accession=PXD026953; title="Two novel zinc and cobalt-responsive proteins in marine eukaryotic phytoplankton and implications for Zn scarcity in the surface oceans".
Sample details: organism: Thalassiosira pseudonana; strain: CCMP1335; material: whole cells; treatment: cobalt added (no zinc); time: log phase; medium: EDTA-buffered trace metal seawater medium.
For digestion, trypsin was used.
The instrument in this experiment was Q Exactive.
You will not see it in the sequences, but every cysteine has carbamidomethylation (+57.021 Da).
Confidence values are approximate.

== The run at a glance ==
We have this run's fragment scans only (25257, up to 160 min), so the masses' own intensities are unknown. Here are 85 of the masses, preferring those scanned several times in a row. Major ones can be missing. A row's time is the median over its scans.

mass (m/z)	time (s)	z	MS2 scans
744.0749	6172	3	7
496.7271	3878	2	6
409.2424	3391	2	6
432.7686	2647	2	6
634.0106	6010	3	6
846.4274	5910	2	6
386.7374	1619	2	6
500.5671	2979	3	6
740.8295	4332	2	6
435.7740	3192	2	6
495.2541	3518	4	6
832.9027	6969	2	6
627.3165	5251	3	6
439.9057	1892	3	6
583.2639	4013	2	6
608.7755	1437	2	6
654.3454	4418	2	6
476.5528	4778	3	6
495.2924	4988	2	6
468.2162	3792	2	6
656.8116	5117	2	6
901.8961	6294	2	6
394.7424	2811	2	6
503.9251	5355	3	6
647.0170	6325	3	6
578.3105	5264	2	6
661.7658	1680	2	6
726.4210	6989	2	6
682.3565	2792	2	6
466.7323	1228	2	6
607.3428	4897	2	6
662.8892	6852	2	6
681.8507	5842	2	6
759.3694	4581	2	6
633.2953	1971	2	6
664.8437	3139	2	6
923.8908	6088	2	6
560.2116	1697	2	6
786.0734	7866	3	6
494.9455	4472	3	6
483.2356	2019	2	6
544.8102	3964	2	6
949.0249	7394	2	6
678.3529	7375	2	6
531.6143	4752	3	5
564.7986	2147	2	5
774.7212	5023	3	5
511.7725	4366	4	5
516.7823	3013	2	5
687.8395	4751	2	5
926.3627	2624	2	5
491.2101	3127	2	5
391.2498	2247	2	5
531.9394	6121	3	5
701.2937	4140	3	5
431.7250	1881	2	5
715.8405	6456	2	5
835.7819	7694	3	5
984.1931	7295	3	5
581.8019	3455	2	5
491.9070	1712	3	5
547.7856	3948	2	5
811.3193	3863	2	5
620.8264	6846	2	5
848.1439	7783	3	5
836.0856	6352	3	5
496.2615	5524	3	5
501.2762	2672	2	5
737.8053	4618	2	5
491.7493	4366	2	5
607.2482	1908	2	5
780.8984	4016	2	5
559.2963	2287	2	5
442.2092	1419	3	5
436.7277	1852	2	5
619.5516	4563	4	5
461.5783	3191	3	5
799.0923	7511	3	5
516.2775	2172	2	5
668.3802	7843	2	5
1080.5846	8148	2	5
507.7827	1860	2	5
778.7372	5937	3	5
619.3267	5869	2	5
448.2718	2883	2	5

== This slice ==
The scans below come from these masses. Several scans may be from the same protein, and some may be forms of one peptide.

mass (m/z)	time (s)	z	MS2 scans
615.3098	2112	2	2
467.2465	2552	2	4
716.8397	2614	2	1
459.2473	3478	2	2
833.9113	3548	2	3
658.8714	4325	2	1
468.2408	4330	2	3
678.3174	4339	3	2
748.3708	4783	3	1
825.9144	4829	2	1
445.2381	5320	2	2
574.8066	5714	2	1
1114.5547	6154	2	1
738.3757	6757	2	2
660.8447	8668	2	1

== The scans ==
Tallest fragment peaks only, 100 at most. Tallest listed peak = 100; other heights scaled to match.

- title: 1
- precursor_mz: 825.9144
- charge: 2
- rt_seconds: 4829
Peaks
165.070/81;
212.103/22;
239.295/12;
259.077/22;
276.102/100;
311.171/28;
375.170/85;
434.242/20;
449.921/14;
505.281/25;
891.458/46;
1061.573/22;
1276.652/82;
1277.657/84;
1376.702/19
Best candidate: M[Oxidation]QVSGAGIGETVAGVMK (fairly confident, 90%)
Assignments: 212.103 (b2-CH4SO) | 259.077 (b2-NH3) | 276.102 (b2) | 311.171 (b3-CH4SO) | 375.170 (b3) | 434.242 (y4) | 505.281 (y5) | 891.458 (y9) | 1061.573 (y11) | 1276.652 (y14) | 1277.657 (y14 iso1)

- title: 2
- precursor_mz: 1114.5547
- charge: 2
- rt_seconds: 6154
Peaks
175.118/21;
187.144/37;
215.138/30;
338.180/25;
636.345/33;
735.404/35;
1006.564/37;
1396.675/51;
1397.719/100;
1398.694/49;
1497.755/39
Best candidate: TLAQTNTTGDSMGTLVANLYR as its M+1 isotope (fairly confident, 90%)
Assignments: 175.118 (y1) | 187.144 (a2) | 215.138 (b2) | 338.180 (y2) | 636.345 (y5) | 735.404 (y6) | 1006.564 (y9) | 1396.675 (y13)

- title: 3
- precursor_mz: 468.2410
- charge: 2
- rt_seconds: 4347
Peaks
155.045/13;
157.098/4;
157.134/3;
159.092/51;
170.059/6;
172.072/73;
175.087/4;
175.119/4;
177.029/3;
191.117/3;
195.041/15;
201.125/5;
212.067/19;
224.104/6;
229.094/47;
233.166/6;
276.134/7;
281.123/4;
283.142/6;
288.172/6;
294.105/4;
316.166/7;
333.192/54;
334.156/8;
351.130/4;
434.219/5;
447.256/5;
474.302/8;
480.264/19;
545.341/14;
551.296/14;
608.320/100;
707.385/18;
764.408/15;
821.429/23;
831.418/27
Best candidate: NGGVGAFWK (confident, 99%)
Assignments: 155.045 (b2-NH3) | 157.098 (internal GV) | 159.092 (W immonium) | 172.072 (b2) | 212.067 (b3-NH3) | 229.094 (b3) | 276.134 (internal GAF) | 316.166 (y2-NH3) | 333.192 (y2) | 334.156 (internal FW) | 480.264 (y3) | 551.296 (y4) | 608.320 (y5) | 707.385 (y6) | 764.408 (y7) | 821.429 (y8)

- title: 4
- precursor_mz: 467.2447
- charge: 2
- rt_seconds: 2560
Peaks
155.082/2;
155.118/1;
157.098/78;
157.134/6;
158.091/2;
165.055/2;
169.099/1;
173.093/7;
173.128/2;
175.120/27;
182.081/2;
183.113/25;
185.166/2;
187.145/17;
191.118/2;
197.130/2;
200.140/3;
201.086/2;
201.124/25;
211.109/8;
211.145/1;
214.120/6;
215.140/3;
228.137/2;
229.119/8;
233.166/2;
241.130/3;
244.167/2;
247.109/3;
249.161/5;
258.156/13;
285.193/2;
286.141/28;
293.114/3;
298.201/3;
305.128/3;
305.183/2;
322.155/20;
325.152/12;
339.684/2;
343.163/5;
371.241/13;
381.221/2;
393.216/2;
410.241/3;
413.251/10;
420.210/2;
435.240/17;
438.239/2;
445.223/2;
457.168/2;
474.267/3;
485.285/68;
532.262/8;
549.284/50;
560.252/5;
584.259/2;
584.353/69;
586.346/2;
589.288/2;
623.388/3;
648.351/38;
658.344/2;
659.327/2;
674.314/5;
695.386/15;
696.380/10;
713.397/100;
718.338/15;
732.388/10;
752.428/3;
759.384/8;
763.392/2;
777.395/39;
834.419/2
Best candidate: GVEVNIM[Oxidation]R (confident, 99%)
Assignments: 157.098 (b2) | 158.091 (y1-NH3) | 175.120 (y1) | 258.156 (y2-CH4SO) | 286.141 (b3) | 305.128 (y2-NH3) | 322.155 (y2) | 325.152 (internal EVN-H2O) | 343.163 (internal EVN) | 371.241 (y3-CH4SO) | 435.240 (y3) | 485.285 (y4-CH4SO) | 532.262 (y4-NH3) | 549.284 (y4) | 584.353 (y5-CH4SO) | 648.351 (y5) | 713.397 (y6-CH4SO) | 777.395 (y6)

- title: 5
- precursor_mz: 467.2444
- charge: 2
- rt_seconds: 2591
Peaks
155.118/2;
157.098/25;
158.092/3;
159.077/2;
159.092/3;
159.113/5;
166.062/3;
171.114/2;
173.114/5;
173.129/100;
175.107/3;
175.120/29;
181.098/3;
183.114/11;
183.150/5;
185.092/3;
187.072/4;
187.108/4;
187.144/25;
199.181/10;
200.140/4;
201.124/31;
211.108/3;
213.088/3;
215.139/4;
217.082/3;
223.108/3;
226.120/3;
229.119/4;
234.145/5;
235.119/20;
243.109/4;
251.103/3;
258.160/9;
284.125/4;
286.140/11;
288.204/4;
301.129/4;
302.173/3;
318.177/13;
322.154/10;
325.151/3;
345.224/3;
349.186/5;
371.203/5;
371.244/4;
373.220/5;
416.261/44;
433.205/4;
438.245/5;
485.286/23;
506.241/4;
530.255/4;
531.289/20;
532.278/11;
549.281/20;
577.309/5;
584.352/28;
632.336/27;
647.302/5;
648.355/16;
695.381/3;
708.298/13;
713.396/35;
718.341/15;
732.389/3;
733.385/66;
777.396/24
Same precursor as scan 4. The peaks in common include that scan's b2, b3, y1, y2, y4, y5 and y6.
Best candidate: GVEVNIM[Oxidation]R (confident, 98%)
Assignments: 157.098 (b2) | 158.092 (y1-NH3) | 175.120 (y1) | 286.140 (b3) | 322.154 (y2) | 371.244 (y3-CH4SO) | 485.286 (y4-CH4SO) | 549.281 (y4) | 584.352 (y5-CH4SO) | 648.355 (y5) | 713.396 (y6-CH4SO) | 777.396 (y6)

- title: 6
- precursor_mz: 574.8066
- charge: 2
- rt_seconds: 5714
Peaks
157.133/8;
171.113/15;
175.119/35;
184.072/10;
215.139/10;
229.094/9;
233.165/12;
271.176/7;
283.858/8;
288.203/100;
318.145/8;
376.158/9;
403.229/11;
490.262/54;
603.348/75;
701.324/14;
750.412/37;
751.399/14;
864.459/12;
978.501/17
Best candidate: GLNNFISDLR (confident, 99%)
Assignments: 171.113 (b2) | 175.119 (y1) | 229.094 (internal NN) | 271.176 (y2-NH3) | 288.203 (y2) | 403.229 (y3) | 490.262 (y4) | 603.348 (y5) | 750.412 (y6) | 864.459 (y7) | 978.501 (y8)

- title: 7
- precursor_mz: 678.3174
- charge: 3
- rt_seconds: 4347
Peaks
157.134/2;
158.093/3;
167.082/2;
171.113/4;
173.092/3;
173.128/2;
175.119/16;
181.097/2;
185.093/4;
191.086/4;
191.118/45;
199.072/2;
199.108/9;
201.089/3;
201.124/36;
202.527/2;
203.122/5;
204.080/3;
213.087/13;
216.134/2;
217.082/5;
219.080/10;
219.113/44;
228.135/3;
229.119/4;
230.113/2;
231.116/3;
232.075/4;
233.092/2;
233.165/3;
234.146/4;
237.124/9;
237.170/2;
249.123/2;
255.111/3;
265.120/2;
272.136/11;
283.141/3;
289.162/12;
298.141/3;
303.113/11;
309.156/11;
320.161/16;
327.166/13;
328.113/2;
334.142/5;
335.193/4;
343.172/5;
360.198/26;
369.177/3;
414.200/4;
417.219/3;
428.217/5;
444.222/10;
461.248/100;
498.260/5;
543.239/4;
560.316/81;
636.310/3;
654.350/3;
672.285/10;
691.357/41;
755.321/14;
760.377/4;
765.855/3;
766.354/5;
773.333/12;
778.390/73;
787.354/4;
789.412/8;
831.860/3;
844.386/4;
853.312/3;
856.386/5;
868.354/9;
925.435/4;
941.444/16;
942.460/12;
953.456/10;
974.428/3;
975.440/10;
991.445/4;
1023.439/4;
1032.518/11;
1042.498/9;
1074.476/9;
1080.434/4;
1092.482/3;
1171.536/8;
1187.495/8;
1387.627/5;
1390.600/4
Best candidate: AFTPTQSEETYSMVTANR (fairly confident, 90%)
Assignments: 158.093 (y1-NH3) | 171.113 (internal TP-CO) | 173.092 (internal TA) | 173.128 (internal VT-CO) | 175.119 (y1) | 181.097 (internal TP-H2O) | 191.086 (internal SM-CO) | 191.118 (a2) | 199.072 (internal SE-H2O) | 199.108 (internal TP) | 201.124 (internal VT) | 203.122 (internal MV-CO) | 217.082 (internal SE) | 219.080 (internal SM) | 219.113 (b2) | 230.113 (internal TQ) | 231.116 (internal MV) | 237.124 (internal TY-CO) | 249.123 (internal FT) | 265.120 (internal TY) | 272.136 (y2-NH3) | 289.162 (y2) | 309.156 (internal PTQ-H2O) | 320.161 (b3) | 327.166 (internal PTQ) | 343.172 (y3-NH3) | 360.198 (y3) | 414.200 (internal PTQS) | 417.219 (b4) | 428.217 (internal TPTQ) | 444.222 (y4-NH3) | 461.248 (y4) | 543.239 (internal PTQSE) | 560.316 (y5) | 672.285 (internal PTQSEE) | 691.357 (y6) | 760.377 (y7-H2O) | 778.390 (y7) | 844.386 (b8-H2O) | 941.444 (y8) | 991.445 (b9) | 1042.498 (y9) | 1074.476 (b10-H2O) | 1092.482 (b10) | 1171.536 (y10) | 1387.627 (y12)

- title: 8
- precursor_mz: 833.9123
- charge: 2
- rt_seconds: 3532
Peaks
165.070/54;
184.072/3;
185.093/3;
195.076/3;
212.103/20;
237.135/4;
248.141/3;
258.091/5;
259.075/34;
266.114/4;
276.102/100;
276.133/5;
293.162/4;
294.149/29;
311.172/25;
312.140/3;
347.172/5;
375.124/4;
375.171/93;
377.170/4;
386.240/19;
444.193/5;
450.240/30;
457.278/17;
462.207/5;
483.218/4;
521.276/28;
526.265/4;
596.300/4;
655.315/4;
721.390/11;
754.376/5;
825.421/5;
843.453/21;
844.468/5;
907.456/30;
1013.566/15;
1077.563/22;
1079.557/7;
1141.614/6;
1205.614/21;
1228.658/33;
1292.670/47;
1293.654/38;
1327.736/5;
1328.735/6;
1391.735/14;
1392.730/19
Relative to scan 1, the neutral mass is about 16.00 Da heavier. Shared peaks include that scan's b2 and b3. Shifted by that mass: scan 1's y4 to 450.240, y5 to 521.276, y9 to 907.456, y11 to 1077.563, y14 to 1292.670.
Best candidate: M[Oxidation]QVSGAGIGETVAGVM[Oxidation]K (confident, 99%)
Assignments: 212.103 (b2-CH4SO) | 258.091 (b2-H2O) | 259.075 (b2-NH3) | 276.102 (b2) | 294.149 (y2) | 311.172 (b3-CH4SO) | 347.172 (a3) | 375.171 (b3) | 386.240 (y4-CH4SO) | 444.193 (b4-H2O) | 450.240 (y4) | 457.278 (y5-CH4SO) | 462.207 (b4) | 521.276 (y5) | 526.265 (b6-CH4SO) | 721.390 (y7) | 907.456 (y9) | 1013.566 (y11-CH4SO) | 1077.563 (y11) | 1205.614 (y13) | 1228.658 (y14-CH4SO) | 1292.670 (y14) | 1391.735 (y15) | 1392.730 (y15 iso1)

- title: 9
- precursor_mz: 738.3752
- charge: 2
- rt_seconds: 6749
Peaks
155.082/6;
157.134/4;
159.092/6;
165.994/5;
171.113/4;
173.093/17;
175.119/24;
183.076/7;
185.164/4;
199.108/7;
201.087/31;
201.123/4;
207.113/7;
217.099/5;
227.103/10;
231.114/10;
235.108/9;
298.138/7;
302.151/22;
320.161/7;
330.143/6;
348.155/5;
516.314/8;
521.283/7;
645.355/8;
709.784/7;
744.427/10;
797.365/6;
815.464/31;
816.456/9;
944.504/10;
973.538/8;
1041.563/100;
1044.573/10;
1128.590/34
Best candidate: EAFSPEAVEDLLR (confident, 99%)
Assignments: 171.113 (internal AV) | 173.093 (a2) | 175.119 (y1) | 183.076 (b2-H2O) | 199.108 (internal PE-CO) | 201.087 (b2) | 207.113 (internal FS-CO) | 217.099 (internal FS-H2O) | 227.103 (internal PE) | 235.108 (internal FS) | 298.138 (internal PEA) | 320.161 (a3) | 330.143 (b3-H2O) | 348.155 (b3) | 516.314 (y4) | 521.283 (y9 2+) | 645.355 (y5) | 744.427 (y6) | 815.464 (y7) | 944.504 (y8) | 1041.563 (y9) | 1128.590 (y10)

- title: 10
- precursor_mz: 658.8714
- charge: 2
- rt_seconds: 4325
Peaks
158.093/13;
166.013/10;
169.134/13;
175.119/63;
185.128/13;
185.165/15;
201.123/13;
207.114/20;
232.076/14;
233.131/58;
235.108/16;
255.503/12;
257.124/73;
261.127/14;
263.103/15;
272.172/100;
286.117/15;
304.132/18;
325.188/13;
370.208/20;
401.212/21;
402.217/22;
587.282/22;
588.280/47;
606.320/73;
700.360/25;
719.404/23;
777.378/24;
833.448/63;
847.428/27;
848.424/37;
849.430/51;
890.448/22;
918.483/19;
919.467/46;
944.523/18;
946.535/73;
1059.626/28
Best candidate: GAQILNIGSSVTR as its M+1 isotope (confident, 99%)
Assignments: 158.093 (y1-NH3) | 175.119 (y1) | 257.124 (b3) | 370.208 (b4) | 606.320 (y6) | 719.404 (y7) | 833.448 (y8) | 946.535 (y9) | 1059.626 (y10)

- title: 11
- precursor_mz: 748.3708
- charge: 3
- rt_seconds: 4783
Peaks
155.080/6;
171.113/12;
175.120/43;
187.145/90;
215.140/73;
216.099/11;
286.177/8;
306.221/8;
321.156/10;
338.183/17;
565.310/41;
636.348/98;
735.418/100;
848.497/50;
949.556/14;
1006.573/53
Best candidate: TLAQTNTTGDSM[Oxidation]GTLVANLYR (confident, 99%)
Assignments: 171.113 (internal VA) | 175.120 (y1) | 187.145 (a2) | 215.140 (b2) | 216.099 (internal TN) | 286.177 (b3) | 321.156 (y2-NH3) | 338.183 (y2) | 565.310 (y4) | 636.348 (y5) | 735.418 (y6) | 848.497 (y7) | 949.556 (y8) | 1006.573 (y9)

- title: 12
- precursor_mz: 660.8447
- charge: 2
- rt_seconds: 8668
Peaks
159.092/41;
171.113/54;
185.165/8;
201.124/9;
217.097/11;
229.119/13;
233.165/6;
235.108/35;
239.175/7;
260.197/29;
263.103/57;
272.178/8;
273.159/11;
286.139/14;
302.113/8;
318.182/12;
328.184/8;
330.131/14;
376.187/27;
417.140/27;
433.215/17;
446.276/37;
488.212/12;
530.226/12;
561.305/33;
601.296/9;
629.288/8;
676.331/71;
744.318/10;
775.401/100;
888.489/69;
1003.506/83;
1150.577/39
Best candidate: GLFDLVDDWLK (confident, 99%)
Assignments: 159.092 (W immonium) | 171.113 (b2) | 201.124 (internal DL-CO) | 229.119 (internal DL) | 235.108 (internal FD-CO) | 260.197 (y2) | 263.103 (internal FD) | 302.113 (internal DW) | 318.182 (b3) | 330.131 (internal VDD) | 376.187 (internal LFD) | 417.140 (internal DDW) | 433.215 (b4) | 446.276 (y3) | 530.226 (internal DDWL) | 561.305 (y4) | 676.331 (y5) | 775.401 (y6) | 888.489 (y7) | 1003.506 (y8) | 1150.577 (y9)

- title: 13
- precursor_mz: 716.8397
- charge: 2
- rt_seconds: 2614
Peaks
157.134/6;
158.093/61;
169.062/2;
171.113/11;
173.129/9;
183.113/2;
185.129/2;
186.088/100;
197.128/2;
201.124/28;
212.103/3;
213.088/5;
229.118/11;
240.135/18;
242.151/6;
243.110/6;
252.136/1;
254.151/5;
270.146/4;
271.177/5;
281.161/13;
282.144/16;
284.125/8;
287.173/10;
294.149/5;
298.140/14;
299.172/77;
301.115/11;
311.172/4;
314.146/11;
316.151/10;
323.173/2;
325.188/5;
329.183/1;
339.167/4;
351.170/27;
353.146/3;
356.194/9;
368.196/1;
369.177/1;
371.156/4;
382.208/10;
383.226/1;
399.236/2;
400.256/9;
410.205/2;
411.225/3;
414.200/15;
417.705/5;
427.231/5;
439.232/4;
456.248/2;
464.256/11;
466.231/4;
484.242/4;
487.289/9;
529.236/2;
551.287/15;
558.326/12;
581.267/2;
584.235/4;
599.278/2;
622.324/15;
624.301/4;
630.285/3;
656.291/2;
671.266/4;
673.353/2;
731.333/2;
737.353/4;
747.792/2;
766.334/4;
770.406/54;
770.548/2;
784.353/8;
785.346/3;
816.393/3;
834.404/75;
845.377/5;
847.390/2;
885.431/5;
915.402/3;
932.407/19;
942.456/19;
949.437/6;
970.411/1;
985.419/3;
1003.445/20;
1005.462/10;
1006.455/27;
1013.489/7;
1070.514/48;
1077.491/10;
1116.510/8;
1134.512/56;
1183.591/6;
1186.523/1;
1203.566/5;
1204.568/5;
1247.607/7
Best candidate: NAIGAGDPDASIGM[Oxidation]K (confident, 99%)
Assignments: 157.134 (internal AI-CO) | 158.093 (a2) | 169.062 (b2-NH3) | 171.113 (internal IG) | 173.129 (internal SI-CO) | 183.113 (internal SI-H2O) | 185.129 (internal AI) | 186.088 (b2) | 201.124 (internal SI) | 213.088 (internal DP) | 242.151 (internal AIG) | 271.177 (a3) | 281.161 (b3-H2O) | 282.144 (b3-NH3) | 284.125 (internal PDA) | 287.173 (y3-CH4SO) | 294.149 (y2) | 299.172 (b3) | 301.115 (internal GAGD) | 329.183 (internal ASIG) | 339.167 (b4-NH3) | 351.170 (y3) | 356.194 (b4) | 369.177 (y7 2+) | 371.156 (internal PDAS) | 399.236 (a5) | 400.256 (y4-CH4SO) | 410.205 (b5-NH3) | 417.705 (y8 2+) | 427.231 (b5) | 464.256 (y4) | 484.242 (internal PDASI) | 487.289 (y5-CH4SO) | 551.287 (y5) | 558.326 (y6-CH4SO) | 581.267 (b7-H2O) | 599.278 (b7) | 622.324 (y6) | 624.301 (y13 2+) | 673.353 (y7-CH4SO) | 737.353 (y7) | 770.406 (y8-CH4SO) | 816.393 (y8-H2O) | 834.404 (y8) | 885.431 (y9-CH4SO) | 932.407 (y9-NH3) | 942.456 (y10-CH4SO) | 949.437 (y9) | 1006.455 (y10) | 1013.489 (y11-CH4SO) | 1070.514 (y12-CH4SO) | 1077.491 (y11) | 1116.510 (y12-H2O) | 1134.512 (y12) | 1183.591 (y13-CH4SO) | 1247.607 (y13)

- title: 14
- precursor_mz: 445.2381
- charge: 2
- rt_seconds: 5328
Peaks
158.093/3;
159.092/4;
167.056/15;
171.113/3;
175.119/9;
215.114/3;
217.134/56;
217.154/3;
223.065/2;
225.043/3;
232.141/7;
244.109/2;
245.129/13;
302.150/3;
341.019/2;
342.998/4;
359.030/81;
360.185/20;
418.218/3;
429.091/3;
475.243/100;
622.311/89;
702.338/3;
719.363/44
Best candidate: GLPFGWGR (confident, 99%)
Assignments: 158.093 (y1-NH3) | 159.092 (W immonium) | 171.113 (b2) | 175.119 (y1) | 215.114 (y2-NH3) | 217.134 (internal PF-CO) | 232.141 (y2) | 244.109 (internal GW) | 245.129 (internal PF) | 302.150 (internal PFG) | 360.185 (y6 2+) | 418.218 (y3) | 475.243 (y4) | 622.311 (y5) | 702.338 (y6-NH3) | 719.363 (y6)

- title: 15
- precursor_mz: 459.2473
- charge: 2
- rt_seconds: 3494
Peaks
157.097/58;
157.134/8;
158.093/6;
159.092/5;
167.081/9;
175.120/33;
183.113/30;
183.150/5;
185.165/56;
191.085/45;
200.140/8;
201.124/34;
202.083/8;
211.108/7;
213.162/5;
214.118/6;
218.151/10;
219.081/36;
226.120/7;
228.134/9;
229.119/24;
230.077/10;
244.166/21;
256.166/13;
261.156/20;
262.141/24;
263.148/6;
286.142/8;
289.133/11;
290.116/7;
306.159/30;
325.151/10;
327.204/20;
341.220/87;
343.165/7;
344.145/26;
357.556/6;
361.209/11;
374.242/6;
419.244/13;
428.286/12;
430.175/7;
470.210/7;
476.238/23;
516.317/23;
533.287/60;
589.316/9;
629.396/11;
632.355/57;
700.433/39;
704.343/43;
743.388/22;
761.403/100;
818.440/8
Relative to scan 5, this peptide measures about 15.99 Da lighter. Recurring here: scan 5's b2, b3 and y1. Moved by the same mass: that scan's y2 to 306.159, y4 to 533.287, y5 to 632.355, y6 to 761.403.
Best candidate: GVEVNIMR (confident, 99%)
Assignments: 157.097 (b2) | 158.093 (y1-NH3) | 175.120 (y1) | 286.142 (b3) | 289.133 (y2-NH3) | 306.159 (y2) | 327.204 (internal VNI) | 419.244 (y3) | 533.287 (y4) | 632.355 (y5) | 761.403 (y6)

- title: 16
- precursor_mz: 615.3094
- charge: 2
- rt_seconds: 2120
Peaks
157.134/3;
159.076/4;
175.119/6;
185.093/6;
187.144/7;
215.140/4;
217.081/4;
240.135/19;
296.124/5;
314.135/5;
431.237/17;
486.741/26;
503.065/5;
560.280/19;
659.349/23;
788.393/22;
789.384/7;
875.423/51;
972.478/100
Best candidate: ASVPSEVEQQR (confident, 99%)
Assignments: 159.076 (b2) | 175.119 (y1) | 185.093 (internal PS) | 217.081 (internal SE) | 240.135 (b3-H2O) | 296.124 (internal PSE-H2O) | 314.135 (internal PSE) | 431.237 (y3) | 486.741 (y8 2+) | 560.280 (y4) | 659.349 (y5) | 788.393 (y6) | 875.423 (y7) | 972.478 (y8)

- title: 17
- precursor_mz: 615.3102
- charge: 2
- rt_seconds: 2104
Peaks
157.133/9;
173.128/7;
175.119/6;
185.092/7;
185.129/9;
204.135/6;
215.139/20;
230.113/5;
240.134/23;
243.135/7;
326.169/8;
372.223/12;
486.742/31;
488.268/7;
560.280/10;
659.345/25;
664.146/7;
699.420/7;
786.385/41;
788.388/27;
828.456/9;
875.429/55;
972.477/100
Same precursor as scan 16 and at about the same time. Shared peaks include scan 16's y1, y4, y5, y6, y7, y8 and y8 2+.
Best candidate: ASVPSEVEQQR (confident, 99%)
Assignments: 175.119 (y1) | 185.092 (internal PS) | 240.134 (b3-H2O) | 486.742 (y8 2+) | 560.280 (y4) | 659.345 (y5) | 788.388 (y6) | 875.429 (y7) | 972.477 (y8)

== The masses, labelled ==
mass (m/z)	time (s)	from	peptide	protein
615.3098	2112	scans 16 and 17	ASVPSEVEQQR	APA1
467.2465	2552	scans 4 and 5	GVEVNIM[Oxidation]R	Mitochondrial carrier protein (B8BSF4)
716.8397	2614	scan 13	NAIGAGDPDASIGM[Oxidation]K	Mitochondrial carrier protein (B8BSF4)
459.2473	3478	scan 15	GVEVNIMR	Mitochondrial carrier protein (B8BSF4)
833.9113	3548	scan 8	M[Oxidation]QVSGAGIGETVAGVM[Oxidation]K	Mitochondrial carrier protein (B8BSF4)
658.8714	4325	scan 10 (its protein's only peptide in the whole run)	GAQILNIGSSVTR as its M+1 isotope	Plastid division protein FtsZ (B5YNW2) (rests on one peptide)
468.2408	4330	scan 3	NGGVGAFWK	Mitochondrial carrier protein (B8BSF4)
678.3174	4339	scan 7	AFTPTQSEETYSMVTANR	psbD
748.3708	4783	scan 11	TLAQTNTTGDSM[Oxidation]GTLVANLYR	Mitochondrial carrier protein (B8BSF4)
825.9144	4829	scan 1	M[Oxidation]QVSGAGIGETVAGVMK	Mitochondrial carrier protein (B8BSF4)
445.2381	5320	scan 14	GLPFGWGR	Mitochondrial carrier protein (B8BSF4)
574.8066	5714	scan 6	GLNNFISDLR	APA1
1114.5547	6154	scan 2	TLAQTNTTGDSMGTLVANLYR as its M+1 isotope	Mitochondrial carrier protein (B8BSF4)
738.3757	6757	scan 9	EAFSPEAVEDLLR	APA1
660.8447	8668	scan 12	GLFDLVDDWLK	psbD

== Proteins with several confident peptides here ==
- Scans 1, 2, 3, 4, 5, 8, 11, 13, 14 and 15: 6 peptides of Mitochondrial carrier protein (THAPSDRAFT_21069, B8BSF4, Thalassiosira pseudonana). These scans cover residues 37-70, 87-101, 124-144 and 154-161 of its 282 residues.
- Scans 6, 9, 16 and 17: 3 peptides of Alpha subunit of tetrameric clathrin adaptor complex AP1 (APA1, B8CBB0, Thalassiosira pseudonana). These scans cover residues 2-11, 598-610 and 641-651 of its 927 residues.
- Scans 7 and 12: 2 peptides of Photosystem II D2 protein (psbD, A0T0T0, Thalassiosira pseudonana). These scans cover residues 12-22 and 233-250 of its 351 residues.